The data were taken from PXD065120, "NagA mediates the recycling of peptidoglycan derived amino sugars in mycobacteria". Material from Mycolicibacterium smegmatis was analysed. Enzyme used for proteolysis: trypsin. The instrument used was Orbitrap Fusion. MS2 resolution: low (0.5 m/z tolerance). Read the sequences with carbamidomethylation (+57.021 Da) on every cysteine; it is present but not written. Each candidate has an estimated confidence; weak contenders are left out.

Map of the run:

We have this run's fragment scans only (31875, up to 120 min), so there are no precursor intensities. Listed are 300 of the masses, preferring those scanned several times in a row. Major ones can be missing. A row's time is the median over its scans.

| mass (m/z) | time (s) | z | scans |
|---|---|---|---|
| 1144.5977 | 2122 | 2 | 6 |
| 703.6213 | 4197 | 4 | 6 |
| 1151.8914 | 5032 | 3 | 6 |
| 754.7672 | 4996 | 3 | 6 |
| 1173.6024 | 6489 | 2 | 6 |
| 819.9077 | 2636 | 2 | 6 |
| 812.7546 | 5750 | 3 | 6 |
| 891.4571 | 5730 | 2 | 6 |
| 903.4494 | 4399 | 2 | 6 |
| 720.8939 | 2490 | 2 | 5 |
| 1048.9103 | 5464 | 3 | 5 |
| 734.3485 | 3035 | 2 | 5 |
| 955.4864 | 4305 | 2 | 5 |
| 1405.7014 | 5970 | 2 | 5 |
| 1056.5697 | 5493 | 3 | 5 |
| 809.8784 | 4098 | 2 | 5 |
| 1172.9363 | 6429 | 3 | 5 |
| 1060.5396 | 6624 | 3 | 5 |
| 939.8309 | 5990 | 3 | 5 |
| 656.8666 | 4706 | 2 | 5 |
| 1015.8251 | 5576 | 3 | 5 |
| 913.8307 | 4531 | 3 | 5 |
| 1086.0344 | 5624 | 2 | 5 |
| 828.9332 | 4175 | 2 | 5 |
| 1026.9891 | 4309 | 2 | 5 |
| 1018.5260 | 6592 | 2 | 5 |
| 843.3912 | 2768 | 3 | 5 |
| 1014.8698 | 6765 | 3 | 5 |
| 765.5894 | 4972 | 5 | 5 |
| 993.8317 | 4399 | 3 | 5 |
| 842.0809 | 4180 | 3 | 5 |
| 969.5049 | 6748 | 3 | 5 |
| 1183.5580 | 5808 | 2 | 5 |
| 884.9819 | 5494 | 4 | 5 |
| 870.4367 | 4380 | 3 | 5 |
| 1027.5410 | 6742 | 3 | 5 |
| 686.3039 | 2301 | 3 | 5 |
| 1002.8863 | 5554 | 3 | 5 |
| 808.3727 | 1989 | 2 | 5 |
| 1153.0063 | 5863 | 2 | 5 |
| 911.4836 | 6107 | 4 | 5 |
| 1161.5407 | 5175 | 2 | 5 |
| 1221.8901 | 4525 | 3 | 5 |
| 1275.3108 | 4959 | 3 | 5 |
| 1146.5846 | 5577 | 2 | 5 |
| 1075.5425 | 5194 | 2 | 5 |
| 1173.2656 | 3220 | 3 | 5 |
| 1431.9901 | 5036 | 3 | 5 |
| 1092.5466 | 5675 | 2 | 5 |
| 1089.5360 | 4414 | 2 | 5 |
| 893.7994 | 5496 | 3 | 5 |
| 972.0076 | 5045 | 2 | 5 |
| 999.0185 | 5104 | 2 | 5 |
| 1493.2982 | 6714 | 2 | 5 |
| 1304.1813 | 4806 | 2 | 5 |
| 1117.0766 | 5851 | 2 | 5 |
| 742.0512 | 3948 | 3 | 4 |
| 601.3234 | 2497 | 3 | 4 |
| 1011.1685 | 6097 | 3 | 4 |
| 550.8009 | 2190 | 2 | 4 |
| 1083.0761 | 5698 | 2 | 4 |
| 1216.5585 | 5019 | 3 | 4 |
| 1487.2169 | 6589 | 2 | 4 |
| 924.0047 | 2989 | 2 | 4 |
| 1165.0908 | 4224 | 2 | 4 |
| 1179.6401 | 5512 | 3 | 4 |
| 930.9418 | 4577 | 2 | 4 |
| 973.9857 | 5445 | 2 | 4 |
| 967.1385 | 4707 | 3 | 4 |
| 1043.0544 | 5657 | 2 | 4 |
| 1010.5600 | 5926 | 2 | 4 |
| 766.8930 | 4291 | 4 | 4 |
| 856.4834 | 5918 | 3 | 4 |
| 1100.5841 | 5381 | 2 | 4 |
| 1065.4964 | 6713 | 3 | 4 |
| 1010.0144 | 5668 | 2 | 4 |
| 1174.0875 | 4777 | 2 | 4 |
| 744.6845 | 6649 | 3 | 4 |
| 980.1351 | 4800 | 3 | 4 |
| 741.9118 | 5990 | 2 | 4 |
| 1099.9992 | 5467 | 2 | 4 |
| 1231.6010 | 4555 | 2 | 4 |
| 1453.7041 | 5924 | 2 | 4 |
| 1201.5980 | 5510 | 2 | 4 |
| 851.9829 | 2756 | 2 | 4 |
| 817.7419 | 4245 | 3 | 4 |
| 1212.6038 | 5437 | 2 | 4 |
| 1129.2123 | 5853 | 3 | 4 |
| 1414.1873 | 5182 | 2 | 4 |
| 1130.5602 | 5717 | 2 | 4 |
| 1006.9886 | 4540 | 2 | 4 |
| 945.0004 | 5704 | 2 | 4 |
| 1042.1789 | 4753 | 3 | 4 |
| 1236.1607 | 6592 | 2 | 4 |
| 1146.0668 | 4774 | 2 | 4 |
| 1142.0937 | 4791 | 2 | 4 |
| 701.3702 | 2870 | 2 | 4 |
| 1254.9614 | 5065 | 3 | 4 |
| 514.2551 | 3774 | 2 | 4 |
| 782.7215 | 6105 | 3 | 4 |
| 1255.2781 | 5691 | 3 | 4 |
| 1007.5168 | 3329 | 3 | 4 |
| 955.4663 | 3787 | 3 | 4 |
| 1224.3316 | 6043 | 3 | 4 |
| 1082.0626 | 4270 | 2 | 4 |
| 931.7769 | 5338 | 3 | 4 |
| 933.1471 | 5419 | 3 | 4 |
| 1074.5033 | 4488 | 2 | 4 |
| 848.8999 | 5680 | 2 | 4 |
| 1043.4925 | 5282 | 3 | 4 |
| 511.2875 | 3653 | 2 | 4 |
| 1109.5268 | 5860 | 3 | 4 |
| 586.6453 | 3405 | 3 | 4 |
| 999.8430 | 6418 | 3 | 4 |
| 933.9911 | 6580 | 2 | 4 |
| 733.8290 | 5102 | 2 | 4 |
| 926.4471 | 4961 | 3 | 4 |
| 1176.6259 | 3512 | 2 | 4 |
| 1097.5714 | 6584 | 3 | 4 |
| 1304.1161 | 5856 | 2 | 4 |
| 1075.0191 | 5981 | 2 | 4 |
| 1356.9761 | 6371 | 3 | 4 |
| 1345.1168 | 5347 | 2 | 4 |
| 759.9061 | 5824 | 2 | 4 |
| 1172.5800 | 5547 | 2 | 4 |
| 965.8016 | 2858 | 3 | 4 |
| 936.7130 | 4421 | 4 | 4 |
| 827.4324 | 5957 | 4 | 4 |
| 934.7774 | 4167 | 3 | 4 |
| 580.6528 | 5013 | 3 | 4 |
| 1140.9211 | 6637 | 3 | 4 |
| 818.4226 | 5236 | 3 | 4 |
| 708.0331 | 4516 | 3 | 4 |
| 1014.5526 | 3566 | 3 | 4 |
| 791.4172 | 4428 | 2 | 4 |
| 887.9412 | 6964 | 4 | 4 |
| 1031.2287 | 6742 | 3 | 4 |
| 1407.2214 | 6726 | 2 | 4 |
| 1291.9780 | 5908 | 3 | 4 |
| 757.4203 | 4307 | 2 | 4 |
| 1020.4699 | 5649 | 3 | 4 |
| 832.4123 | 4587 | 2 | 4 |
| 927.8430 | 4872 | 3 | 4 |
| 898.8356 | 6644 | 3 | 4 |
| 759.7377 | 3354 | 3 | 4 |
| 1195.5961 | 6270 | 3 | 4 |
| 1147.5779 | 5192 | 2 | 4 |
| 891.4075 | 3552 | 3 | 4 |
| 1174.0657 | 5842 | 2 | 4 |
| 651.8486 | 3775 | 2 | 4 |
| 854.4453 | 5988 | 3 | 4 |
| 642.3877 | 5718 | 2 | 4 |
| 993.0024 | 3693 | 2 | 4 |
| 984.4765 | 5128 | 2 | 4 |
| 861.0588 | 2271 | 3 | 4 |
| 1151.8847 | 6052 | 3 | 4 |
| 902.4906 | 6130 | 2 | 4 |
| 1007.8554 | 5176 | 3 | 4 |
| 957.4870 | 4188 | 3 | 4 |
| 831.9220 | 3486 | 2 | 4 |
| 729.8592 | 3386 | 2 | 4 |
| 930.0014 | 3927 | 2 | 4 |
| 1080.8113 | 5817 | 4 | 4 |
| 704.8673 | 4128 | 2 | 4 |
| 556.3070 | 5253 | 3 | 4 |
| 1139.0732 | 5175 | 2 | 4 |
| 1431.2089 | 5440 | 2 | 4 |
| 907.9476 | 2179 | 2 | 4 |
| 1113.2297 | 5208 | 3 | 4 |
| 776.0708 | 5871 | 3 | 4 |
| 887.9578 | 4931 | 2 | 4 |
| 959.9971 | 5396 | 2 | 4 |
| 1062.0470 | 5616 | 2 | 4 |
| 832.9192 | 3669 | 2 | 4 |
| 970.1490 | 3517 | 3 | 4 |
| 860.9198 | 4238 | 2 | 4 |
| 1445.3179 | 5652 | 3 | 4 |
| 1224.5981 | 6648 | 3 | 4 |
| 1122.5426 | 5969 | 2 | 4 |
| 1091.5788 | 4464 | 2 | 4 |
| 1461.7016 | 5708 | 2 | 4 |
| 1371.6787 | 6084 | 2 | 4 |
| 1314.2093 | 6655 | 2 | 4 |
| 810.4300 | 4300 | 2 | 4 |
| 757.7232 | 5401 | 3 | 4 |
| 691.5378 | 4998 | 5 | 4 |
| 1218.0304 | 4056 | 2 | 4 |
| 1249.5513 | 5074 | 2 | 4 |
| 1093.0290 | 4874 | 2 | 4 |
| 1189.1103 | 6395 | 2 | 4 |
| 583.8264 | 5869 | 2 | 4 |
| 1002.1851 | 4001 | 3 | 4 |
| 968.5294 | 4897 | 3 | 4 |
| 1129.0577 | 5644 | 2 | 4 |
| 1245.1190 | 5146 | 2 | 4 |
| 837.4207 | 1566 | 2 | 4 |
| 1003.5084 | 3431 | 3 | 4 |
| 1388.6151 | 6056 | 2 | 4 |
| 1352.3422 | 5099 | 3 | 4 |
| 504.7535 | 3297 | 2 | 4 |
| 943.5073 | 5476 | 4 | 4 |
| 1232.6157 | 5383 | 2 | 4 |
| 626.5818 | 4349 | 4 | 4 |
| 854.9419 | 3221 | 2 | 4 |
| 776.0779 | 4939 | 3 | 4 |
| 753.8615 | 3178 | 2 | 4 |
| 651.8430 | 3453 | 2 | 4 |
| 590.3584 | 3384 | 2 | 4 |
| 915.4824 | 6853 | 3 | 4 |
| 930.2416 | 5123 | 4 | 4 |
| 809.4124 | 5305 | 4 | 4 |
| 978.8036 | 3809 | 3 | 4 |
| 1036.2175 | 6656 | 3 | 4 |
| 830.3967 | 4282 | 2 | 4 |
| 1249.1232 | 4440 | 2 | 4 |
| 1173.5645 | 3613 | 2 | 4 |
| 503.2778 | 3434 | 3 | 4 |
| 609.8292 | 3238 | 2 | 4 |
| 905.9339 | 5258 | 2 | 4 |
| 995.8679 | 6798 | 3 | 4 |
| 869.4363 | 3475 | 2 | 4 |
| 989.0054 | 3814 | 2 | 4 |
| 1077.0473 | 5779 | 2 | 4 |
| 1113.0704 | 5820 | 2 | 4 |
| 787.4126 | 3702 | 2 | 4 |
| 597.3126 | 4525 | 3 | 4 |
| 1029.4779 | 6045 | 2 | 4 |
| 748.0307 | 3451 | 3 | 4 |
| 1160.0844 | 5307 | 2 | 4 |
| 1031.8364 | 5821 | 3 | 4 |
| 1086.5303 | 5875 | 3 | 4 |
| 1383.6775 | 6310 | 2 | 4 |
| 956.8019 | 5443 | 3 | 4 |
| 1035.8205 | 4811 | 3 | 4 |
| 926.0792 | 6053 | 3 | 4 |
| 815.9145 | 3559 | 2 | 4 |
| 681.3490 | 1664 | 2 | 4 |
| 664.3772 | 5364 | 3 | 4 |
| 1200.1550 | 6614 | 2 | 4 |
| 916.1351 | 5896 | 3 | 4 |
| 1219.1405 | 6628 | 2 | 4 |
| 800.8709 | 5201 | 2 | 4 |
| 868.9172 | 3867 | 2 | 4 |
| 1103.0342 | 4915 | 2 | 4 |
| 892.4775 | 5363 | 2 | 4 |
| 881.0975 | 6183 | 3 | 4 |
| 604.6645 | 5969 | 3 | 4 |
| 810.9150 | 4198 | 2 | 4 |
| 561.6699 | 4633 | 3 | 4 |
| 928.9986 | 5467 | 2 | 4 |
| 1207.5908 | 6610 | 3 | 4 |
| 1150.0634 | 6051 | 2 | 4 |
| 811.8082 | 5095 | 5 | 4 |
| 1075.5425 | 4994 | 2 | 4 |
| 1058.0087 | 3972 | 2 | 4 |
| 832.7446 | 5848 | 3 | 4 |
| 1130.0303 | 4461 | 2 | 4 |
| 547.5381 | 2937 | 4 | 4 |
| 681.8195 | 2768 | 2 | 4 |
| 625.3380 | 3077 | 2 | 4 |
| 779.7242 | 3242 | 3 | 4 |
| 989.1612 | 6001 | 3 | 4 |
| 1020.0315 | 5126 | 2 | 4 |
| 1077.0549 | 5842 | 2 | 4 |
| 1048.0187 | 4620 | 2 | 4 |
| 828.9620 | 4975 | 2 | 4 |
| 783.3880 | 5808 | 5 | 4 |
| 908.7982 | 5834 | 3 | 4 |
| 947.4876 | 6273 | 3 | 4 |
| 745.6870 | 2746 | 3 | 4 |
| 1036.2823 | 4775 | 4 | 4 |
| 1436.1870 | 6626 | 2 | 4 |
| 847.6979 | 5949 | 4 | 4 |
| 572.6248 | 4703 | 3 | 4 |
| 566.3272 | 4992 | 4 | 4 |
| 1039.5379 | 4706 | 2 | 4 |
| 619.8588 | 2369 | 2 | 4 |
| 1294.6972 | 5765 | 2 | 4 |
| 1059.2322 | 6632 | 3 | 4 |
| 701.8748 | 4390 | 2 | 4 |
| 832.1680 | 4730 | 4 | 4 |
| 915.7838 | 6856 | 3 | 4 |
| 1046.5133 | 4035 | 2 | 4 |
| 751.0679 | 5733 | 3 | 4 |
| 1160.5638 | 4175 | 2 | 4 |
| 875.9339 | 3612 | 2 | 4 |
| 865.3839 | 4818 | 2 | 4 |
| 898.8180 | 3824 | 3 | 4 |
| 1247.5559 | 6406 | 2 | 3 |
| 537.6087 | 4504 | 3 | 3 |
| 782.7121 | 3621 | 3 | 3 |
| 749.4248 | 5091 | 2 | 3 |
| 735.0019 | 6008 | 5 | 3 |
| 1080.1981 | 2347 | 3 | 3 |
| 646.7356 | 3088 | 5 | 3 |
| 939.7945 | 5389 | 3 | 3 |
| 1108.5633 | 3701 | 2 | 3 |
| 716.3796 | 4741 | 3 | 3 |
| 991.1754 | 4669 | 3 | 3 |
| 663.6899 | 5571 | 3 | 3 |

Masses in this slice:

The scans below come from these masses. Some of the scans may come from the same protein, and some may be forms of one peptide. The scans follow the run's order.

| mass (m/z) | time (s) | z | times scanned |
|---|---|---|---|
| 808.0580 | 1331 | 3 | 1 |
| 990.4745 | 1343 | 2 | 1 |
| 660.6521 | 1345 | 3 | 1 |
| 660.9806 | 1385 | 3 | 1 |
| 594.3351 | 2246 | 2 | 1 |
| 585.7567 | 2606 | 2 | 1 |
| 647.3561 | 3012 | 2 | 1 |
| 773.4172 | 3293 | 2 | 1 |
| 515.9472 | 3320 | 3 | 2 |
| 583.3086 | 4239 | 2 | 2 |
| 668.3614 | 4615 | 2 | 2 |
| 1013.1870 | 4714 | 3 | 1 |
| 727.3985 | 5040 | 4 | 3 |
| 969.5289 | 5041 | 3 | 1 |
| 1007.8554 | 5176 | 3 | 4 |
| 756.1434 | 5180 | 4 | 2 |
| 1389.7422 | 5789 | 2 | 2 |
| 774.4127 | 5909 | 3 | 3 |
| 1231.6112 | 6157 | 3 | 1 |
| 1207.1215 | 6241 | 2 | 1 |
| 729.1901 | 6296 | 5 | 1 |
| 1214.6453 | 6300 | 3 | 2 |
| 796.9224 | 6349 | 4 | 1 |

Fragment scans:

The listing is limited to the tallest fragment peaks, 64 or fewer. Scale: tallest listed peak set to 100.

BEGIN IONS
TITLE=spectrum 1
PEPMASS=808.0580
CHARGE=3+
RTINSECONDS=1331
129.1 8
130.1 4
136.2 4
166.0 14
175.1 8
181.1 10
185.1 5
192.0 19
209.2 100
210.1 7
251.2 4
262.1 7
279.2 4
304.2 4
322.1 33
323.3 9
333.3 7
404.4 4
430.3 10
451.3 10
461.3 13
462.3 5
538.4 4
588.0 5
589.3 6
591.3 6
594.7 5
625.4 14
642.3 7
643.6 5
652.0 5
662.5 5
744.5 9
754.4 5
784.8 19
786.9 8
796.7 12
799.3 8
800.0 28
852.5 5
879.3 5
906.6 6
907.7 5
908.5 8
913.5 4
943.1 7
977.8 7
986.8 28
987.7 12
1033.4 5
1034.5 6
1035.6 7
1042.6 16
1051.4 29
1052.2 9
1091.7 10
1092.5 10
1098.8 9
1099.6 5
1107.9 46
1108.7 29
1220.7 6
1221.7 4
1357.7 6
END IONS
Assignment: AHLESAGGQLTHEGQSTEKGAADK, probability 99%
Source protein: DNA protection during starvation protein (dps, A0R692)
Fragment assignments: 129.1 (y1-18) | 181.1 (a2) | 209.2 (b2) | 262.1 (y2) | 304.2 (b3-18) | 322.1 (b3) | 333.3 (y3) | 404.4 (y4) | 451.3 (b4) | 461.3 (y5) | 462.3 (y5 iso1) | 538.4 (b5) | 589.3 (y6) | 591.3 (b6-18) | 784.8 (y23(3+)) | 786.9 (y15(2+)) | 906.6 (y9) | 908.5 (b18-18(2+)) | 943.1 (y19(2+)) | 986.8 (y20(2+)) | 1034.5 (y10) | 1051.4 (y21(2+)) | 1091.7 (y11) | 1098.8 (y22-18(2+)) | 1107.9 (y22(2+)) | 1220.7 (y12) | 1221.7 (y12 iso1) | 1357.7 (y13)

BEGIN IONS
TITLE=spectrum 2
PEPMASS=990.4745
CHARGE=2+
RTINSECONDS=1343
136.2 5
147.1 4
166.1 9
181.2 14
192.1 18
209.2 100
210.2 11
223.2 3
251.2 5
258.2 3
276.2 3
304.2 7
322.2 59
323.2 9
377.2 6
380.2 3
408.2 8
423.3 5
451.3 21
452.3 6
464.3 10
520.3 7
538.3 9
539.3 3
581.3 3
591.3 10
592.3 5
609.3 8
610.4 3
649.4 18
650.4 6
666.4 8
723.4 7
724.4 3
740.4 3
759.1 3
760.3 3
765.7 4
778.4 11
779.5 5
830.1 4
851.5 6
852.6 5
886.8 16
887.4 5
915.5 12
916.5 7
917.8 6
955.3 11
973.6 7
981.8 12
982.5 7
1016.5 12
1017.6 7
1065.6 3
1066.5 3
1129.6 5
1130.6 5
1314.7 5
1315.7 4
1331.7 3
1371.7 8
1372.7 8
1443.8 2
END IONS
Against scan 1, this peptide measures about 442.22 Da lighter. The peaks in common include that scan's b2, b3, b4 and b5. Shifted by that mass: that scan's y6 to 147.1 (y1 here), y9 to 464.3 (y4 here), y11 to 649.4 (y6 here), y12 to 778.4 (y7 here), y13 to 915.5 (y8 here).
Assignment: AHLESAGGQLTHEGQSTEK, probability 99%
Source protein: DNA protection during starvation protein (dps, A0R692)
Fragment assignments: 147.1 (y1) | 181.2 (a2) | 192.1 (b2-17) | 209.2 (b2) | 258.2 (y2-18) | 276.2 (y2) | 304.2 (b3-18) | 322.2 (b3) | 377.2 (y3) | 423.3 (a4) | 451.3 (b4) | 452.3 (b4 iso1) | 464.3 (y4) | 520.3 (b5-18) | 538.3 (b5) | 539.3 (b5 iso1) | 581.3 (a6) | 591.3 (b6-18) | 609.3 (b6) | 610.4 (b6 iso1) | 649.4 (y6) | 650.4 (y6 iso1) | 666.4 (b7) | 723.4 (b8) | 724.4 (b8 iso1) | 778.4 (y7) | 779.5 (y7 iso1) | 830.1 (y16(2+)) | 851.5 (b9) | 886.8 (y17(2+)) | 915.5 (y8) | 916.5 (y8 iso1) | 955.3 (y18(2+)) | 981.8 (precursor-18(2+)) | 1016.5 (y9) | 1017.6 (y9 iso1) | 1065.6 (b11) | 1129.6 (y10) | 1331.7 (b13)

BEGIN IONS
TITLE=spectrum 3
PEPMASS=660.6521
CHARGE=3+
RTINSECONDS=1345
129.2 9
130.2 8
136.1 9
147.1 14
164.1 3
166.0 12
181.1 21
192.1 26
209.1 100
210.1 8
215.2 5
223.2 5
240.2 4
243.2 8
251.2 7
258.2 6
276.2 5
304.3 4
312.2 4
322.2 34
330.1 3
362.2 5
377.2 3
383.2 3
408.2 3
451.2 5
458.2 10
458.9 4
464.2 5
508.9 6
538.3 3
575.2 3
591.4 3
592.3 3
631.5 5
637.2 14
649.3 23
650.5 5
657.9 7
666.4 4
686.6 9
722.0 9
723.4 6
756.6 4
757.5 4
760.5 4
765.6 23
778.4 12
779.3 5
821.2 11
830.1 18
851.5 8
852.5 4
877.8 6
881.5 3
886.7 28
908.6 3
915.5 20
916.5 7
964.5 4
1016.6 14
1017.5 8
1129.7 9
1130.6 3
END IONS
Same neutral mass as scan 2, at another charge and at about the same time. Shared peaks include that scan's y4, y6, y7, y8, y9, y10, y16(2+) and y17(2+).
Assignment: AHLESAGGQLTHEGQSTEK, probability 99%
Source protein: DNA protection during starvation protein (dps, A0R692)
Fragment assignments: 129.2 (y1-18) | 147.1 (y1) | 181.1 (a2) | 192.1 (b2-17) | 209.1 (b2) | 258.2 (y2-18) | 276.2 (y2) | 304.3 (b3-18) | 322.2 (b3) | 362.2 (b8(2+)) | 377.2 (y3) | 451.2 (b4) | 458.2 (y13(3+) or y8(2+)) | 464.2 (y4) | 508.9 (y9(2+)) | 538.3 (b5) | 637.2 (y18(3+)) | 649.3 (y6) | 650.5 (y6 iso1) | 686.6 (y13(2+)) | 722.0 (y14(2+)) | 723.4 (b8) | 760.5 (y7-18) | 765.6 (y15(2+)) | 778.4 (y7) | 779.3 (y7 iso1) | 830.1 (y16(2+)) | 851.5 (b9) | 852.5 (b9 iso1) | 886.7 (y17(2+)) | 915.5 (y8) | 916.5 (y8 iso1) | 964.5 (b10) | 1016.6 (y9) | 1017.5 (y9 iso1) | 1129.7 (y10) | 1130.6 (y10 iso1)

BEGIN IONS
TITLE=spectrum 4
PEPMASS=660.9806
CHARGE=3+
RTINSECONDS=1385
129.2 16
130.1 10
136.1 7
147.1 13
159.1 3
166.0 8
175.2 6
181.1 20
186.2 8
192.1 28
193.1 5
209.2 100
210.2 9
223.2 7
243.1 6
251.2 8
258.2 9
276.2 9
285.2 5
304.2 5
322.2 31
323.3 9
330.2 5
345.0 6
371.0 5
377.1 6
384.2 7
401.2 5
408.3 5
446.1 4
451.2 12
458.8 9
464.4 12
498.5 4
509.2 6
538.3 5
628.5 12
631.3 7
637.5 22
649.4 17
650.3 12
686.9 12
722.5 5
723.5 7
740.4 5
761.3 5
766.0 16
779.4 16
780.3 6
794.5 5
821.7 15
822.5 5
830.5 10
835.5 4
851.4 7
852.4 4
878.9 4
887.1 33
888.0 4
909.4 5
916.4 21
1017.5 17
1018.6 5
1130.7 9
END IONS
Relative to scan 3, the neutral mass is about 0.99 Da heavier. The peaks in common include that scan's y4, y9(2+), y13(2+), y14(2+), y15(2+), y16(2+), y17(2+) and y18(3+).
Assignment: AHLESAGGQLTHEGQ[Deamidated]STEK, probability 95%
Source protein: DNA protection during starvation protein (dps, A0R692)
Fragment assignments: 129.2 (y1-18) | 147.1 (y1) | 181.1 (a2) | 192.1 (b2-17) | 209.2 (b2) | 258.2 (y2-18) | 276.2 (y2) | 304.2 (b3-18) | 322.2 (b3) | 451.2 (b4) | 458.8 (y8(2+)) | 464.4 (y4) | 509.2 (y9(2+)) | 538.3 (b5) | 637.5 (y18(3+)) | 649.4 (y12-18(2+)) | 650.3 (y6) | 686.9 (y13(2+)) | 722.5 (y14(2+)) | 723.5 (b8) | 766.0 (y15(2+)) | 779.4 (y7) | 780.3 (y7 iso1) | 830.5 (y16(2+)) | 851.4 (b9) | 852.4 (b9 iso1) | 887.1 (y17(2+)) | 916.4 (y8) | 1017.5 (y9) | 1018.6 (y9 iso1) | 1130.7 (y10)

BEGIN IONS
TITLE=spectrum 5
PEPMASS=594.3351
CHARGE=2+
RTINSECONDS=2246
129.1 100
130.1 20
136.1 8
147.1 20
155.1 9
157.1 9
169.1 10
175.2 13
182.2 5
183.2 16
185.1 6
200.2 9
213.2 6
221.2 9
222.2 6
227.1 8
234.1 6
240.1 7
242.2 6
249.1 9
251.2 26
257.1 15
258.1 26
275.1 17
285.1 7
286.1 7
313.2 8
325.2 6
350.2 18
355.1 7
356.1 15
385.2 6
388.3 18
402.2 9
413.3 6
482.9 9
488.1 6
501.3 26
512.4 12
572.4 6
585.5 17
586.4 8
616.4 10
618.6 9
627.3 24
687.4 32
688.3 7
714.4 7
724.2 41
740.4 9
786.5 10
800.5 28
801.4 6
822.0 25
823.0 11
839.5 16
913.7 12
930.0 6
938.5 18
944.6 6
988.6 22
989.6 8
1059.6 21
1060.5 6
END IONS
Assignment: KASDVADLLQK, probability 99%
Source protein: DNA protection during starvation protein (dps, A0R692)
Fragment assignments: 129.1 (y1-18) | 147.1 (y1) | 182.2 (b2-18) | 183.2 (b2-17) | 200.2 (b2) | 251.2 (b5(2+)) | 257.1 (y2-18) | 258.1 (y2-17) | 275.1 (y2) | 385.2 (b4-17) | 388.3 (y3) | 402.2 (b4) | 501.3 (b5 or y4) | 572.4 (b6) | 585.5 (precursor-18(2+)) | 616.4 (y5) | 687.4 (y6 or b7) | 786.5 (y7) | 800.5 (b8) | 801.4 (b8 iso1) | 913.7 (b9) | 988.6 (y9) | 989.6 (y9 iso1) | 1059.6 (y10) | 1060.5 (y10 iso1)

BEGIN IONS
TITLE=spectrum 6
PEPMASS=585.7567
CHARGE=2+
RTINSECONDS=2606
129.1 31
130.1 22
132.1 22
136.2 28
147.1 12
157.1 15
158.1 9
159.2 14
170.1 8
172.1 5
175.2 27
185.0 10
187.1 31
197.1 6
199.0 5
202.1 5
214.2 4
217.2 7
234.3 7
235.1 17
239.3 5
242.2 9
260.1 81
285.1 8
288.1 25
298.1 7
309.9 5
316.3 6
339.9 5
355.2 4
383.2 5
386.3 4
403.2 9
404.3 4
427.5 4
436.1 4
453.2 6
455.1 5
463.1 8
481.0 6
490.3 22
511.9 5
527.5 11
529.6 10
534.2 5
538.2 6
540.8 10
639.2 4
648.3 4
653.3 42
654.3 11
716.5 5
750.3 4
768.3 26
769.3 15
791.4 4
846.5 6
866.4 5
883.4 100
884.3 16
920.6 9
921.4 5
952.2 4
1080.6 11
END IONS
Assignment: TWDDYSVER, probability 99%
Source protein: DNA protection during starvation protein (dps, A0R692)
Fragment assignments: 136.2 (immonium Y) | 157.1 (y1-18) | 159.2 (immonium W) | 175.2 (y1) | 260.1 (a2) | 288.1 (b2) | 403.2 (b3 or y3) | 490.3 (y4) | 653.3 (y5) | 654.3 (y5 iso1) | 768.3 (y6 or b6) | 866.4 (y7-17) | 883.4 (y7) | 884.3 (y7 iso1)

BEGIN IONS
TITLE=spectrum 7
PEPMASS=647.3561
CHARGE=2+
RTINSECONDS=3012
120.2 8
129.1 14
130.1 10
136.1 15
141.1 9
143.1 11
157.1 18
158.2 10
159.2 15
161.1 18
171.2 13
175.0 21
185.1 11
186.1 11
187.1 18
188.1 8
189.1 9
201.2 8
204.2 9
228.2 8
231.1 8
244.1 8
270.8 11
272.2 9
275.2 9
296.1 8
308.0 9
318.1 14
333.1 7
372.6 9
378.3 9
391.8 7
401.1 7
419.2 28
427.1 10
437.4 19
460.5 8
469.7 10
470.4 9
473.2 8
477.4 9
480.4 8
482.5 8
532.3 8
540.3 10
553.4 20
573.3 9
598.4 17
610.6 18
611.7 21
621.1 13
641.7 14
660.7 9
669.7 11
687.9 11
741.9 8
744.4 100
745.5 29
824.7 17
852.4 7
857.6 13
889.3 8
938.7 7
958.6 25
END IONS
Assignment: TSFTIPGLSDKK, probability 99%
Source protein: DNA protection during starvation protein (dps, A0R692)
Fragment assignments: 120.2 (immonium F) | 129.1 (y1-18) | 161.1 (a2) | 171.2 (b2-18) | 189.1 (b2) | 275.2 (y2) | 318.1 (b3-18) | 419.2 (b4-18) | 437.4 (b4) | 477.4 (y4) | 532.3 (b5-18) | 553.4 (y10(2+)) | 744.4 (y7) | 745.5 (y7 iso1) | 857.6 (y8) | 958.6 (y9)

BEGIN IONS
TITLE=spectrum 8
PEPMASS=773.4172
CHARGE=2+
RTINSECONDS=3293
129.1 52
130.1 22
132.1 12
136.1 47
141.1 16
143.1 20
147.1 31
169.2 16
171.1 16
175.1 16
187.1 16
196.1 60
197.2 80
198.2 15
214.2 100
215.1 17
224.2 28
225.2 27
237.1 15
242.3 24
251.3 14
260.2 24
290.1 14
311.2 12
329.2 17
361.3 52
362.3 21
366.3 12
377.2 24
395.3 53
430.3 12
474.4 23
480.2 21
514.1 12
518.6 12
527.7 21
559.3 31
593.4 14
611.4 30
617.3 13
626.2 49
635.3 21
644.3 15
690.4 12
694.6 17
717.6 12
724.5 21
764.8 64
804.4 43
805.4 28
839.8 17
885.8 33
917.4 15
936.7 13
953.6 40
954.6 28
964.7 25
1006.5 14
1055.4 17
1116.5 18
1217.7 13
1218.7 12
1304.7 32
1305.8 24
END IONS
Assignment: QLSTYNDLHLTLK, probability 99%
Source protein: DNA protection during starvation protein (dps, A0R692)
Fragment assignments: 129.1 (y1-18) | 136.1 (immonium Y) | 147.1 (y1) | 214.2 (a2) | 224.2 (b2-18) | 242.3 (b2 or y2-18) | 260.2 (y2) | 311.2 (b3-18) | 329.2 (b3) | 361.3 (y3) | 430.3 (b4) | 474.4 (y4) | 559.3 (y9(2+)) | 593.4 (b5) | 611.4 (y5) | 690.4 (b6-17) | 724.5 (y6) | 764.8 (precursor-18(2+)) | 804.4 (b7-18) | 839.8 (y7) | 917.4 (b8-18) | 953.6 (y8) | 954.6 (y8 iso1) | 1055.4 (b9-17) | 1116.5 (y9) | 1217.7 (y10) | 1218.7 (y10 iso1) | 1304.7 (y11) | 1305.8 (y11 iso1)

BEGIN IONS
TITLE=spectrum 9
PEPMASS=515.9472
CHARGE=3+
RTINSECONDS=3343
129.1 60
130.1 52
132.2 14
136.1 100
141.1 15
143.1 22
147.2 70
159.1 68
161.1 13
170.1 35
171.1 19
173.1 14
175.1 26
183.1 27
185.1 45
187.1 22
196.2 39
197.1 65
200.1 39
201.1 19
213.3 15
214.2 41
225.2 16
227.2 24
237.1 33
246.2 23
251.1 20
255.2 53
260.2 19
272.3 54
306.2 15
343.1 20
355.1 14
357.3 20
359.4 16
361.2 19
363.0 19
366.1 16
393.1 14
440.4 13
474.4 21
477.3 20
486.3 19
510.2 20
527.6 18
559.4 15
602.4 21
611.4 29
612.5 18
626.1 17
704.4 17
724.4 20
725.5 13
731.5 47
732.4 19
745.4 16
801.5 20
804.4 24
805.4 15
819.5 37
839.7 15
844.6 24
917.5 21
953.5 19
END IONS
The same neutral mass as scan 8, in a different charge state. Recurring here: that scan's y1, y2, y3, y4, y5, y6, y7 and y8.
Assignment: QLSTYNDLHLTLK, probability 99%
Source protein: DNA protection during starvation protein (dps, A0R692)
Fragment assignments: 129.1 (y1-18) | 136.1 (immonium Y) | 147.2 (y1) | 214.2 (a2) | 225.2 (b2-17) | 260.2 (y2) | 306.2 (y5(2+)) | 343.1 (y3-18) | 361.2 (y3) | 363.0 (y6(2+)) | 474.4 (y4) | 477.3 (y8(2+)) | 510.2 (precursor-18(3+)) | 611.4 (y5) | 724.4 (y6) | 839.7 (y7) | 953.5 (y8)

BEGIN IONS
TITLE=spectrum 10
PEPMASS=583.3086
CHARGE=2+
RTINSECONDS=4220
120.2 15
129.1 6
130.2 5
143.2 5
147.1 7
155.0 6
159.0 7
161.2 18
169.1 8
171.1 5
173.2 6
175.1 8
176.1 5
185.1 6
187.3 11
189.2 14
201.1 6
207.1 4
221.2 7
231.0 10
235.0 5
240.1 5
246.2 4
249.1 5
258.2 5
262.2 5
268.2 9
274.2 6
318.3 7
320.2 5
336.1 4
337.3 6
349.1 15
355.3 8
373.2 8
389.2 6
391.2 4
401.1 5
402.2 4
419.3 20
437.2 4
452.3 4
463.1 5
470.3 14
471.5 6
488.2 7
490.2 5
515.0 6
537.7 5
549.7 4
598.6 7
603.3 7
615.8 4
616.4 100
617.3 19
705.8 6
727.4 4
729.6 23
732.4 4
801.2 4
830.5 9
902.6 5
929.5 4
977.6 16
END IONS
Relative to scan 7, this peptide measures about 128.10 Da lighter. Shared peaks include scan 7's b2 and b4. Shifted by that mass: scan 7's y2 to 147.1 (y1 here), y4 to 349.1 (y3 here), y7 to 616.4 (y6 here), y8 to 729.6 (y7 here), y9 to 830.5 (y8 here).
Assignment: TSFTIPGLSDK, probability 99%
Source protein: DNA protection during starvation protein (dps, A0R692)
Fragment assignments: 120.2 (immonium F) | 129.1 (y1-18) | 147.1 (y1) | 161.2 (a2) | 171.1 (b2-18) | 189.2 (b2) | 262.2 (y2) | 318.3 (b3-18) | 336.1 (b3) | 349.1 (y3) | 419.3 (b4-18) | 437.2 (b4) | 616.4 (y6) | 617.3 (y6 iso1) | 729.6 (y7) | 830.5 (y8) | 977.6 (y9)

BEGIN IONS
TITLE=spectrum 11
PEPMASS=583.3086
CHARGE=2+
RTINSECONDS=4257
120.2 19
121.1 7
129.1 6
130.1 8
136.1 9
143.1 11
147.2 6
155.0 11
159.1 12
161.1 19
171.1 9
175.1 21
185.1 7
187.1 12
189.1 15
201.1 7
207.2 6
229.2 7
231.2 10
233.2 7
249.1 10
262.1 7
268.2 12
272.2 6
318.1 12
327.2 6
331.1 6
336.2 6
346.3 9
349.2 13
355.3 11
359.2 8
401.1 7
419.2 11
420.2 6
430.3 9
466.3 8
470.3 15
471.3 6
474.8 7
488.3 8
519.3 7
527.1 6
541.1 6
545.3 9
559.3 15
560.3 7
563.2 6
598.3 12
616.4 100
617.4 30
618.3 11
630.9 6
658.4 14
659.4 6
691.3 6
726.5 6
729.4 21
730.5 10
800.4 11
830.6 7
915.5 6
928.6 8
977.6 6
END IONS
The same precursor as scan 10. Recurring here: that scan's b3, y1, y2, y3, y6, y7, y8 and y9.
Assignment: TSFTIPGLSDK, probability 99%
Source protein: DNA protection during starvation protein (dps, A0R692)
Fragment assignments: 120.2 (immonium F) | 129.1 (y1-18) | 130.1 (y1-17) | 147.2 (y1) | 161.1 (a2) | 171.1 (b2-18) | 189.1 (b2) | 262.1 (y2) | 318.1 (b3-18) | 336.2 (b3) | 349.2 (y3) | 419.2 (b4-18) | 519.3 (y5) | 598.3 (y6-18) | 616.4 (y6) | 617.4 (y6 iso1) | 729.4 (y7) | 730.5 (y7 iso1) | 830.6 (y8) | 977.6 (y9)

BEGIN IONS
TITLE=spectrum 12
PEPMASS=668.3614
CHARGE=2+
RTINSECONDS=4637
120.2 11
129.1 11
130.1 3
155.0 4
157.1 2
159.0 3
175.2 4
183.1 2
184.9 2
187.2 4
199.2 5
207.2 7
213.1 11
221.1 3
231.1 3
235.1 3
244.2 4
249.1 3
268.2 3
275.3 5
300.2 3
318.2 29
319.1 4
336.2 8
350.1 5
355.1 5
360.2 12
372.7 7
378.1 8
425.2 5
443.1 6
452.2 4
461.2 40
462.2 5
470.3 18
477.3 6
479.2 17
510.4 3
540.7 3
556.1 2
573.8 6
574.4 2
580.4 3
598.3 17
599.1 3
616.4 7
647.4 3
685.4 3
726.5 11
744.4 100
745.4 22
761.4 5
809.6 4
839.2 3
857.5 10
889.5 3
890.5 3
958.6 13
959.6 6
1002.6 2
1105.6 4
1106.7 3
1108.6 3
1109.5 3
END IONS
Compared with scan 7, this peptide measures about 42.01 Da heavier. The peaks in common include that scan's y2, y4, y7, y8 and y9. Shifted by that mass: that scan's b2 to 231.1, b4 to 479.2.
Assignment: [Acetyl]-TSFTIPGLSDKK, probability 99%
Source protein: DNA protection during starvation protein (dps, A0R692)
Fragment assignments: 120.2 (immonium F) | 129.1 (y1-18) | 213.1 (b2-18) | 231.1 (b2) | 275.3 (y2) | 350.1 (a3) | 360.2 (b3-18) | 372.7 (y7(2+)) | 378.1 (b3) | 461.2 (b4-18) | 462.2 (b4-18 iso1) | 477.3 (y4) | 479.2 (b4) | 574.4 (b5-18) | 647.4 (y6) | 726.5 (y7-18) | 744.4 (y7) | 745.4 (y7 iso1) | 857.5 (y8) | 958.6 (y9) | 959.6 (y9 iso1) | 1105.6 (y10) | 1106.7 (y10 iso1)

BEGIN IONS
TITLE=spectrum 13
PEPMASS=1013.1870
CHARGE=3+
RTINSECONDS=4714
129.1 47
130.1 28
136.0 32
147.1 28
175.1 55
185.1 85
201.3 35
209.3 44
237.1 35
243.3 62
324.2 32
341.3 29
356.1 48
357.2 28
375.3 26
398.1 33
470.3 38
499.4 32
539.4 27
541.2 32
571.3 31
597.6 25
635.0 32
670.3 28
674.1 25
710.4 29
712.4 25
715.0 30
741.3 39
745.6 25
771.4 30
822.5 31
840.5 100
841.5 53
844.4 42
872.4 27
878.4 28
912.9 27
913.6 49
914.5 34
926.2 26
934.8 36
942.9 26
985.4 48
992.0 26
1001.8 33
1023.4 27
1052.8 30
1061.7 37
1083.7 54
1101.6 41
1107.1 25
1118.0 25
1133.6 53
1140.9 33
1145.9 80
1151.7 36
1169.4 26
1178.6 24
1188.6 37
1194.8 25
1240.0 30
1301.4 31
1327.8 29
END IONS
Assignment: HVHWNVVGPNFIGVHEM[Oxidation]IDPQVELVR, probability 90%
Source protein: DNA protection during starvation protein (dps, A0R692)
Fragment assignments: 175.1 (y1) | 237.1 (b2) | 356.1 (b3-18) | 674.1 (b5) | 840.5 (y7) | 841.5 (y7 iso1) | 872.4 (b7) | 934.8 (y24(3+)) | 985.4 (b17(2+)) | 1083.7 (y19(2+)) | 1133.6 (y20(2+)) | 1240.0 (y22(2+))

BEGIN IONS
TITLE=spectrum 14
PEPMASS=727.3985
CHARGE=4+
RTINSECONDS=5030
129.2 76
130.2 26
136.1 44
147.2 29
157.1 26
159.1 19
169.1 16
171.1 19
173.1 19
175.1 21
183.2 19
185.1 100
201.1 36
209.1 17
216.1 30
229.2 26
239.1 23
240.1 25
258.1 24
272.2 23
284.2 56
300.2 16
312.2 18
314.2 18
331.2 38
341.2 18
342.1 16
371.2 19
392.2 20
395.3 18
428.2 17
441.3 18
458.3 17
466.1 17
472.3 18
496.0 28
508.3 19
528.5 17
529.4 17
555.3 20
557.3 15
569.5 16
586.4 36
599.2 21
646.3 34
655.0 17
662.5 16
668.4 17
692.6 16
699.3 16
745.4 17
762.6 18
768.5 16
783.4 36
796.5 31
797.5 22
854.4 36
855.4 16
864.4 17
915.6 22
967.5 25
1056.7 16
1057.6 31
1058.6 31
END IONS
Assignment: KSIEKLEDLDLVSQDLLIAHAGELEK, probability 99%
Source protein: DNA protection during starvation protein (dps, A0R692)
Fragment assignments: 129.2 (y1-18) | 147.2 (y1) | 216.1 (b2) | 312.2 (b3-17) | 371.2 (y3-18) | 392.2 (y7(2+)) | 458.3 (b4) | 472.3 (b8(2+)) | 557.3 (y5-18) | 586.4 (b5 or b10(2+)) | 646.3 (y6) | 655.0 (y12(2+)) | 692.6 (b12(2+)) | 762.6 (y14(2+)) | 783.4 (y7) | 854.4 (y8) | 855.4 (y8 iso1) | 915.6 (a8) | 967.5 (y9) | 1056.7 (b9)

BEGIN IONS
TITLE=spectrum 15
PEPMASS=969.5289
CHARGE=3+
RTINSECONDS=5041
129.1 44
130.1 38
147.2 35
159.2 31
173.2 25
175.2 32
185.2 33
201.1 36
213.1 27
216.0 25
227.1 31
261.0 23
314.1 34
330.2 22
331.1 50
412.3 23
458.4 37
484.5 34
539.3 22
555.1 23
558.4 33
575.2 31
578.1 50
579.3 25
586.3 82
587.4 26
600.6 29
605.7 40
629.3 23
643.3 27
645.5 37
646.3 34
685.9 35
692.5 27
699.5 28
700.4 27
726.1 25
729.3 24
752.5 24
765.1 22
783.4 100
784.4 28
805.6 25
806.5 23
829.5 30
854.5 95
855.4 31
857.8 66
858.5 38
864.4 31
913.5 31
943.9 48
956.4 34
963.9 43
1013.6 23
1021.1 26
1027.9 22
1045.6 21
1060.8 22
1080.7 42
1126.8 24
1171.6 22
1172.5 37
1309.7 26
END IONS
Same neutral mass as scan 14, in a different charge state and at about the same time. Recurring here: scan 14's b2, b4, b12(2+), y1, y6, y7 and y8.
Assignment: KSIEKLEDLDLVSQDLLIAHAGELEK, probability 99%
Source protein: DNA protection during starvation protein (dps, A0R692)
Fragment assignments: 129.1 (y1-18) | 147.2 (y1) | 216.0 (b2) | 458.4 (b4) | 484.5 (y9(2+)) | 575.2 (y5) | 586.3 (b5 or b10(2+)) | 629.3 (y6-17) | 646.3 (y6) | 692.5 (b12(2+)) | 699.5 (b6) | 783.4 (y7) | 784.4 (y7 iso1) | 854.5 (y8) | 855.4 (y8 iso1) | 857.8 (b15(2+)) | 963.9 (precursor-18(3+)) | 1080.7 (y10) | 1171.6 (b10)

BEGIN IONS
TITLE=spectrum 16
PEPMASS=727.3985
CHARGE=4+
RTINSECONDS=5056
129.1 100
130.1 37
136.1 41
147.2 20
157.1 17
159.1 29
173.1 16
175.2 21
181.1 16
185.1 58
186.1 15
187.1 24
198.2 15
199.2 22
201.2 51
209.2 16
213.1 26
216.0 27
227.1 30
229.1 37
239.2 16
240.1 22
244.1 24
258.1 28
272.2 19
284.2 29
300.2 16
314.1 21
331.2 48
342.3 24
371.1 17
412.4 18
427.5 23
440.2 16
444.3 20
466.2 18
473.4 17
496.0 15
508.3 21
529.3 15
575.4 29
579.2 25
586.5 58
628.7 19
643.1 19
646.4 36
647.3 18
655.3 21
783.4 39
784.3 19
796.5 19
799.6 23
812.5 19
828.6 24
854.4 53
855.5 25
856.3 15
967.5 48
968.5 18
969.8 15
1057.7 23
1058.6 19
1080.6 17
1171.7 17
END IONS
Same precursor as scan 14 and at about the same time. The peaks in common include that scan's b2, y1, y6, y7, y8 and y9.
Assignment: KSIEKLEDLDLVSQDLLIAHAGELEK, probability 99%
Source protein: DNA protection during starvation protein (dps, A0R692)
Fragment assignments: 129.1 (y1-18) | 147.2 (y1) | 198.2 (b2-18) | 199.2 (b2-17) | 216.0 (b2) | 258.1 (y2-18) | 440.2 (b4-18) | 575.4 (y5) | 586.5 (b10(2+) or b5) | 643.1 (b11(2+)) | 646.4 (y6) | 647.3 (y6 iso1) | 783.4 (y7) | 784.3 (y7 iso1) | 828.6 (b7) | 854.4 (y8) | 855.5 (y8 iso1) | 967.5 (y9) | 968.5 (y9 iso1) | 1080.6 (y10) | 1171.7 (b10)

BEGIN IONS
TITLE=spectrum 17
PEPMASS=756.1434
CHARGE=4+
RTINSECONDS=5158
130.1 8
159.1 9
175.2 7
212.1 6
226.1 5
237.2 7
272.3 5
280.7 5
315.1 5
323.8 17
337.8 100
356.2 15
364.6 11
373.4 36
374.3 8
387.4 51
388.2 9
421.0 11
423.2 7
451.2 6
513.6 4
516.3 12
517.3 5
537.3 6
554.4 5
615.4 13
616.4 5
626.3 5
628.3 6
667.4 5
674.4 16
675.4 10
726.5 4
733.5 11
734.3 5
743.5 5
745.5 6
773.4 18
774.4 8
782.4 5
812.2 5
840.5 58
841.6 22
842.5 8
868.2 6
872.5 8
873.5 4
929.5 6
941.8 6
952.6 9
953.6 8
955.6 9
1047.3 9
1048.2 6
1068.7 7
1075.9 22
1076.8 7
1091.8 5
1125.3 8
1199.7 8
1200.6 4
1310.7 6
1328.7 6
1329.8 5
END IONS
Compared with scan 13, the neutral mass is about 15.99 Da lighter. The peaks in common include scan 13's b2, b5, b7, y1 and y7. Shifted by that mass, divided by the ion's charge: that scan's y19(2+) to 1075.9, y20(2+) to 1125.3.
Assignment: HVHWNVVGPNFIGVHEMIDPQVELVR, probability 99%
Source protein: DNA protection during starvation protein (dps, A0R692)
Fragment assignments: 159.1 (immonium W) | 175.2 (y1) | 237.2 (b2) | 280.7 (b4(2+)) | 337.8 (b5(2+)) | 356.2 (b3-18) | 387.4 (y3) | 388.2 (y3 iso1) | 421.0 (y7(2+)) | 516.3 (y4) | 517.3 (y4 iso1) | 615.4 (y5) | 616.4 (y5 iso1) | 674.4 (b5) | 726.5 (y6-17) | 733.5 (y12(2+)) | 743.5 (y6) | 745.5 (a6) | 773.4 (b6) | 774.4 (b6 iso1) | 840.5 (y7) | 841.6 (y7 iso1) | 868.2 (y15(2+)) | 872.5 (b7) | 873.5 (b7 iso1) | 929.5 (b8) | 941.8 (y16(2+)) | 955.6 (y8) | 1047.3 (y18(2+)) | 1068.7 (y9) | 1075.9 (y19(2+)) | 1091.8 (b19(2+)) | 1125.3 (y20(2+)) | 1199.7 (y10) | 1200.6 (y10 iso1) | 1310.7 (y11-18) | 1328.7 (y11) | 1329.8 (y11 iso1)

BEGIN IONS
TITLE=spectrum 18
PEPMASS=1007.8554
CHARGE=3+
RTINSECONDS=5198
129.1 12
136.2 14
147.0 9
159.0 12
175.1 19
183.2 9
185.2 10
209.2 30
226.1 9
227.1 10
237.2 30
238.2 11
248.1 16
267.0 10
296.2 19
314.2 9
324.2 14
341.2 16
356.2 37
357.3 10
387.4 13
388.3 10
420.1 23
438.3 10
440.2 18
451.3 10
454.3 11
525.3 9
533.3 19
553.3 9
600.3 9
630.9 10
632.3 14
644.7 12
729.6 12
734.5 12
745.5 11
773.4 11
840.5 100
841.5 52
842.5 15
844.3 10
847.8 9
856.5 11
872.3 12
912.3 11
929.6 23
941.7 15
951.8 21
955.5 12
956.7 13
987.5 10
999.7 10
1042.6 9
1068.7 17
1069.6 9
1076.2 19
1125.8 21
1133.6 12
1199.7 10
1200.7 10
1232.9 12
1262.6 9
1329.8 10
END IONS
The same neutral mass as scan 17, at another charge. Recurring here: scan 17's b2, b6, y1, y7, y8, y9, y10 and y16(2+).
Assignment: HVHWNVVGPNFIGVHEMIDPQVELVR, probability 99%
Source protein: DNA protection during starvation protein (dps, A0R692)
Fragment assignments: 159.0 (immonium W) | 175.1 (y1) | 209.2 (a2) | 237.2 (b2) | 356.2 (b3-18) | 357.3 (b3-18 iso1) | 387.4 (y3 or b6(2+)) | 644.7 (b11(2+)) | 729.6 (b13(2+)) | 745.5 (a6) | 773.4 (b6) | 840.5 (y7) | 841.5 (y7 iso1) | 847.8 (b15(2+)) | 912.3 (b16(2+)) | 929.6 (b8 or y24(3+)) | 941.7 (y16(2+)) | 955.5 (y8) | 1068.7 (y9) | 1069.6 (y9 iso1) | 1199.7 (y10)

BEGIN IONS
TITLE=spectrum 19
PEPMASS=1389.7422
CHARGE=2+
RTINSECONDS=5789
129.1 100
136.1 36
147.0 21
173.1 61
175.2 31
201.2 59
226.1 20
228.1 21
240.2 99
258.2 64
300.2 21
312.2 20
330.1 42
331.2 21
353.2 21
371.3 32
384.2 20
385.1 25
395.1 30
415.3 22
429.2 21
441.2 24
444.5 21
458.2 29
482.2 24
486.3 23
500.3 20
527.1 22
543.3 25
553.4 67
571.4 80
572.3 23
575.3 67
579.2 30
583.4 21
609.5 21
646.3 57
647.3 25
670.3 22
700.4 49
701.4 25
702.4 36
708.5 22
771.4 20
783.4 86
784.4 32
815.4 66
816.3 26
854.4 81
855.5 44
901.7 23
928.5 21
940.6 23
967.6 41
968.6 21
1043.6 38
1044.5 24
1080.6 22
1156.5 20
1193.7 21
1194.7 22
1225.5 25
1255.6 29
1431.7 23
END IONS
Against scan 15, this peptide measures about 128.10 Da lighter. The peaks in common include that scan's y1, y5, y6, y7, y8 and y10. Moved by the same mass: that scan's b4 to 330.1 (b3 here), b6 to 571.4 (b5 here), b10 to 1043.6 (b9 here).
Assignment: SIEKLEDLDLVSQDLLIAHAGELEK, probability 99%
Source protein: DNA protection during starvation protein (dps, A0R692)
Fragment assignments: 129.1 (y1-18) | 147.0 (y1) | 173.1 (a2) | 201.2 (b2) | 258.2 (y2-18) | 312.2 (b3-18) | 330.1 (b3) | 371.3 (y3-18) | 441.2 (b4-17) | 458.2 (b4) | 500.3 (y4-18) | 543.3 (a5) | 553.4 (b5-18) | 571.4 (b5) | 572.3 (b5 iso1) | 575.3 (y5) | 646.3 (y6) | 647.3 (y6 iso1) | 700.4 (b6) | 701.4 (b6 iso1) | 783.4 (y7) | 784.4 (y7 iso1) | 815.4 (b7) | 816.3 (b7 iso1) | 854.4 (y8) | 855.5 (y8 iso1) | 928.5 (b8) | 967.6 (y9) | 968.6 (y9 iso1) | 1043.6 (b9) | 1044.5 (b9 iso1) | 1080.6 (y10) | 1193.7 (y11) | 1255.6 (b11)

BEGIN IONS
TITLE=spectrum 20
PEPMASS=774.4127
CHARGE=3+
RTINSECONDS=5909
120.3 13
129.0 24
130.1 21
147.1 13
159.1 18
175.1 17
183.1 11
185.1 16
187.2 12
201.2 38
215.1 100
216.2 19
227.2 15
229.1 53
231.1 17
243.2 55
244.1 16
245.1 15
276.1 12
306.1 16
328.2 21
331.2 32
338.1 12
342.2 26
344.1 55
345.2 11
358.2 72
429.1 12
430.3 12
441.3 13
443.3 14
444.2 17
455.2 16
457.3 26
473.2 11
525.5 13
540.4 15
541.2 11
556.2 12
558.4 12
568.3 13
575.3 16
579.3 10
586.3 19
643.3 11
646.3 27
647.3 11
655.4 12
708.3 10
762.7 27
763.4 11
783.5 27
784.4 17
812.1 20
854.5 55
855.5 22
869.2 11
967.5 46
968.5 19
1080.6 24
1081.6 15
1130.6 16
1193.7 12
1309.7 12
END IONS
Compared with scan 19, the neutral mass is about 457.25 Da lighter. Recurring here: that scan's y1, y5, y6, y7, y8, y9, y10 and y11. Moved by the same mass: that scan's b6 to 243.2 (b2 here), b7 to 358.2 (b3 here), b9 to 586.3 (b5 here).
Assignment: LEDLDLVSQDLLIAHAGELEK, probability 99%
Source protein: DNA protection during starvation protein (dps, A0R692)
Fragment assignments: 147.1 (y1) | 215.1 (a2) | 243.2 (b2) | 276.1 (y2) | 358.2 (b3) | 568.3 (b5-18) | 575.3 (y5) | 586.3 (b5) | 646.3 (y6) | 647.3 (y6 iso1) | 762.7 (y14(2+)) | 783.5 (y7) | 784.4 (y7 iso1) | 812.1 (y15(2+)) | 854.5 (y8) | 855.5 (y8 iso1) | 967.5 (y9) | 968.5 (y9 iso1) | 1080.6 (y10) | 1081.6 (y10 iso1) | 1193.7 (y11)

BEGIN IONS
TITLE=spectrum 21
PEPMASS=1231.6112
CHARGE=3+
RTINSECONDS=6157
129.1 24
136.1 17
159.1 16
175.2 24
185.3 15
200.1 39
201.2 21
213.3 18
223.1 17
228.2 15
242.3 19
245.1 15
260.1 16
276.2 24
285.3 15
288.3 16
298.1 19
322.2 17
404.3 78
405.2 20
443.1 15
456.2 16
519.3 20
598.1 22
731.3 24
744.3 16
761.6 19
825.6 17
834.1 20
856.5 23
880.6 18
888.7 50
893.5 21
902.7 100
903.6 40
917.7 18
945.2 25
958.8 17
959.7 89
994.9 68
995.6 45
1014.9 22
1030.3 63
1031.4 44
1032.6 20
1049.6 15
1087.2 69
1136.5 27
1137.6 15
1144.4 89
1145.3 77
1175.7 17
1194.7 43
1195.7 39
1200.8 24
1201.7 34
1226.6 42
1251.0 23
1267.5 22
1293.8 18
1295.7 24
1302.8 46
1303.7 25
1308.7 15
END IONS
Assignment: TWDDYSVERDTVQAHLAALDLVYNGVIEDTRK, probability 99%
Source protein: DNA protection during starvation protein (dps, A0R692)
Fragment assignments: 129.1 (y1-18) | 136.1 (immonium Y) | 159.1 (immonium W) | 260.1 (a2 or y4(2+)) | 285.3 (y2-18) | 288.3 (b2) | 404.3 (y3) | 405.2 (y3 iso1) | 519.3 (y4) | 744.3 (y6-17) | 761.6 (y6 or y13(2+)) | 834.1 (b14(2+) or b22(3+)) | 902.7 (b15(2+)) | 917.7 (y8) | 958.8 (b16(2+)) | 994.9 (b17(2+)) | 1030.3 (b18(2+)) | 1049.6 (y19(2+)) | 1144.4 (b20(2+)) | 1194.7 (y10) | 1195.7 (y10 iso1) | 1200.8 (b21(2+)) | 1267.5 (b10) | 1293.8 (y11)

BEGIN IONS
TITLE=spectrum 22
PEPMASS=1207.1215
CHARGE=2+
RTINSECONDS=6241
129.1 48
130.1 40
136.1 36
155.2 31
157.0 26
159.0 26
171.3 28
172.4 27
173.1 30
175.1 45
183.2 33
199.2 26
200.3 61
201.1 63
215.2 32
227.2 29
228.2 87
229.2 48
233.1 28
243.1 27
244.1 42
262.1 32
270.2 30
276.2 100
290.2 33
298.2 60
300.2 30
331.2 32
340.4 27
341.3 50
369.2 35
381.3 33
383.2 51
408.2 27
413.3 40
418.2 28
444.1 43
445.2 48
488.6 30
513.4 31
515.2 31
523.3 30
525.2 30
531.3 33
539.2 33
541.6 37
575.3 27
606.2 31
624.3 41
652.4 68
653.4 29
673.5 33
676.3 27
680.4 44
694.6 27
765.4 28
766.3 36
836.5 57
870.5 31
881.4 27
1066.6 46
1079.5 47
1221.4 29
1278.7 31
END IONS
Assignment: DTVQAHLAALDLVYNGVIEDTR, probability 90%
Source protein: DNA protection during starvation protein (dps, A0R692)
Fragment assignments: 136.1 (immonium Y) | 157.0 (y1-18) | 175.1 (y1) | 199.2 (b2-18) | 276.2 (y2) | 298.2 (b3-18) | 444.1 (b4) | 515.2 (b5) | 652.4 (b6) | 653.4 (b6 iso1) | 765.4 (b7) | 836.5 (b8) | 881.4 (y16(2+)) | 1066.6 (y9) | 1278.7 (y11)

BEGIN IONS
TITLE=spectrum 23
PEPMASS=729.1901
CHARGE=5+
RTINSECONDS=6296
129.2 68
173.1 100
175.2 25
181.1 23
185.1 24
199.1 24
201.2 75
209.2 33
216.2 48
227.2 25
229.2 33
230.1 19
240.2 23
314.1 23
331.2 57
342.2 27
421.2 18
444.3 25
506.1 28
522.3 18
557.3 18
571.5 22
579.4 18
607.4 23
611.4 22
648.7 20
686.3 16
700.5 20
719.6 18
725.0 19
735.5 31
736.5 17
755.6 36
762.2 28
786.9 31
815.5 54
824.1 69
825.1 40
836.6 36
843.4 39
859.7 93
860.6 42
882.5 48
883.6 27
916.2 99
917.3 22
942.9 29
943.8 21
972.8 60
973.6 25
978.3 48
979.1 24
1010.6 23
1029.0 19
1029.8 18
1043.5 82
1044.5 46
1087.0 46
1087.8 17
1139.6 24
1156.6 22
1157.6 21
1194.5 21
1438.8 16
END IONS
Compared with scan 19, this peptide measures about 863.44 Da heavier. The peaks in common include scan 19's b2, b5, b6, b7 and b9. Moved by the same mass: scan 19's y1 to 1010.6 (y7 here), y5 to 1438.8 (y11 here).
Assignment: SIEKLEDLDLVSQDLLIAHAGELEKFQWFVR, probability 99%
Source protein: DNA protection during starvation protein (dps, A0R692)
Fragment assignments: 173.1 (a2) | 175.2 (y1) | 201.2 (b2) | 421.2 (y3) | 506.1 (y7(2+)) | 522.3 (b9(2+)) | 571.5 (b5) | 607.4 (y4) | 611.4 (y15(3+)) | 700.5 (b6) | 735.5 (y5) | 736.5 (y5 iso1) | 755.6 (y12(2+)) | 815.5 (b7) | 824.1 (y13(2+)) | 859.7 (y14(2+)) | 882.5 (y6) | 883.6 (y6 iso1) | 916.2 (y15(2+)) | 972.8 (y16(2+)) | 1010.6 (y7) | 1029.0 (y17(2+)) | 1043.5 (b9) | 1044.5 (b9 iso1) | 1087.0 (y18(2+)) | 1139.6 (y8) | 1156.6 (b10) | 1194.5 (y20(2+)) | 1438.8 (y11)

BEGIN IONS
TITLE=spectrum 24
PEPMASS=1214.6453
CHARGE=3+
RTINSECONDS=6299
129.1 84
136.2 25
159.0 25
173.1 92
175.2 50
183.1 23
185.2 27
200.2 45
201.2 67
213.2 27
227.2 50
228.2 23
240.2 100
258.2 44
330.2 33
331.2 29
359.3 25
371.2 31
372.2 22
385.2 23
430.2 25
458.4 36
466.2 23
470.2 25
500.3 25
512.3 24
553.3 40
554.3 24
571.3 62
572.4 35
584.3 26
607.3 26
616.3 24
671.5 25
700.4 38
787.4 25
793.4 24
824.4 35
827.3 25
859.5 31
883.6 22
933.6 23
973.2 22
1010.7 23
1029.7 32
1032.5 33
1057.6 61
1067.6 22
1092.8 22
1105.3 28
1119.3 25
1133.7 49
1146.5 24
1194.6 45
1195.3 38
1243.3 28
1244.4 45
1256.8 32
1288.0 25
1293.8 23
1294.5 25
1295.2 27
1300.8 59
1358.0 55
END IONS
Same neutral mass as scan 23, in a different charge state and at about the same time. Shared peaks include that scan's b2, b5, b6, y1, y4, y7, y14(2+) and y20(2+).
Assignment: SIEKLEDLDLVSQDLLIAHAGELEKFQWFVR, probability 99%
Source protein: DNA protection during starvation protein (dps, A0R692)
Fragment assignments: 159.0 (immonium W) | 173.1 (a2) | 175.2 (y1) | 183.1 (b2-18) | 201.2 (b2) | 330.2 (b3) | 458.4 (b4) | 571.3 (b5) | 607.3 (y4) | 700.4 (b6) | 787.4 (a7) | 793.4 (b14(2+)) | 859.5 (y14(2+)) | 1010.7 (y7) | 1105.3 (y28(3+)) | 1194.6 (y20(2+)) | 1243.3 (b23-18(2+)) | 1358.0 (y23(2+))

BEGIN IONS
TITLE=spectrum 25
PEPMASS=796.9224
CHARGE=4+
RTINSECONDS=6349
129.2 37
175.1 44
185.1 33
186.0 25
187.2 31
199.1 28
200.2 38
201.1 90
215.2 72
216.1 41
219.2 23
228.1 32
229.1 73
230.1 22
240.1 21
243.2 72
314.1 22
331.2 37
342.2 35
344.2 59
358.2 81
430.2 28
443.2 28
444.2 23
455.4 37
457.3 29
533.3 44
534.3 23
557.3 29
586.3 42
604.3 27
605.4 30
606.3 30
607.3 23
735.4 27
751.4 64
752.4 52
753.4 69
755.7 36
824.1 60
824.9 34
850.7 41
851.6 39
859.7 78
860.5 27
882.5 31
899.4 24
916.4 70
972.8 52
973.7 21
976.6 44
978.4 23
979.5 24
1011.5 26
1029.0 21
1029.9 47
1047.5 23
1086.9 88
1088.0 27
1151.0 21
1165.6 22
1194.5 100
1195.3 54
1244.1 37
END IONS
Against scan 24, this peptide measures about 457.25 Da lighter. Shared peaks include scan 24's y1, y14(2+) and y20(2+). Shifted by that mass: that scan's b6 to 243.2 (b2 here).
Assignment: LEDLDLVSQDLLIAHAGELEKFQWFVR, probability 99%
Source protein: DNA protection during starvation protein (dps, A0R692)
Fragment assignments: 175.1 (y1) | 215.2 (a2) | 243.2 (b2) | 358.2 (b3) | 443.2 (a4 or b8(2+)) | 586.3 (b5) | 735.4 (y5) | 824.1 (y13(2+)) | 859.7 (y14(2+)) | 882.5 (y6) | 916.4 (y15(2+)) | 972.8 (y16(2+)) | 1029.0 (y17(2+)) | 1086.9 (y18(2+)) | 1151.0 (y19(2+)) | 1194.5 (y20(2+)) | 1244.1 (y21(2+))

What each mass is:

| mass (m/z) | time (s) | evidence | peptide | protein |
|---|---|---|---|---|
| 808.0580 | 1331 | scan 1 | AHLESAGGQLTHEGQSTEKGAADK | dps |
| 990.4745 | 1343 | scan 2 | AHLESAGGQLTHEGQSTEK | dps |
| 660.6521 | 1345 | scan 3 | AHLESAGGQLTHEGQSTEK | dps |
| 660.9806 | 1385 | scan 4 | AHLESAGGQLTHEGQ[Deamidated]STEK | dps |
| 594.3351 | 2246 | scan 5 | KASDVADLLQK | dps |
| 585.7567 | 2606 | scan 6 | TWDDYSVER | dps |
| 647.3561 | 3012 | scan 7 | TSFTIPGLSDKK | dps |
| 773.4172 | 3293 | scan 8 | QLSTYNDLHLTLK | dps |
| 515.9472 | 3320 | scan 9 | QLSTYNDLHLTLK | dps |
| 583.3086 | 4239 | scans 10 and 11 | TSFTIPGLSDK | dps |
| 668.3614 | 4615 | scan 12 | [Acetyl]-TSFTIPGLSDKK | dps |
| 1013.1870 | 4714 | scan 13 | HVHWNVVGPNFIGVHEM[Oxidation]IDPQVELVR | dps |
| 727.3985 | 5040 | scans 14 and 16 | KSIEKLEDLDLVSQDLLIAHAGELEK | dps |
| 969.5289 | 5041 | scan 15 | KSIEKLEDLDLVSQDLLIAHAGELEK | dps |
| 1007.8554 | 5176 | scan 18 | HVHWNVVGPNFIGVHEMIDPQVELVR | dps |
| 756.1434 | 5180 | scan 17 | HVHWNVVGPNFIGVHEMIDPQVELVR | dps |
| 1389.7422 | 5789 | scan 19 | SIEKLEDLDLVSQDLLIAHAGELEK | dps |
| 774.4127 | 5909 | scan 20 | LEDLDLVSQDLLIAHAGELEK | dps |
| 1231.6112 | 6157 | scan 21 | TWDDYSVERDTVQAHLAALDLVYNGVIEDTRK | dps |
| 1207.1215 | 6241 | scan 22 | DTVQAHLAALDLVYNGVIEDTR | dps |
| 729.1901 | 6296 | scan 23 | SIEKLEDLDLVSQDLLIAHAGELEKFQWFVR | dps |
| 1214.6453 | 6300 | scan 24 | SIEKLEDLDLVSQDLLIAHAGELEKFQWFVR | dps |
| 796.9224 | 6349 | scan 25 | LEDLDLVSQDLLIAHAGELEKFQWFVR | dps |

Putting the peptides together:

- Scans 1, 2, 3, 4, 5, 6, 7, 8, 9, 10, 11, 12, 13, 14, 15, 16, 17, 18, 19, 20, 21, 22, 23, 24 and 25: 15 peptides of DNA protection during starvation protein (dps, A0R692). These scans cover residues 2-62 and 91-177 of its 183 residues.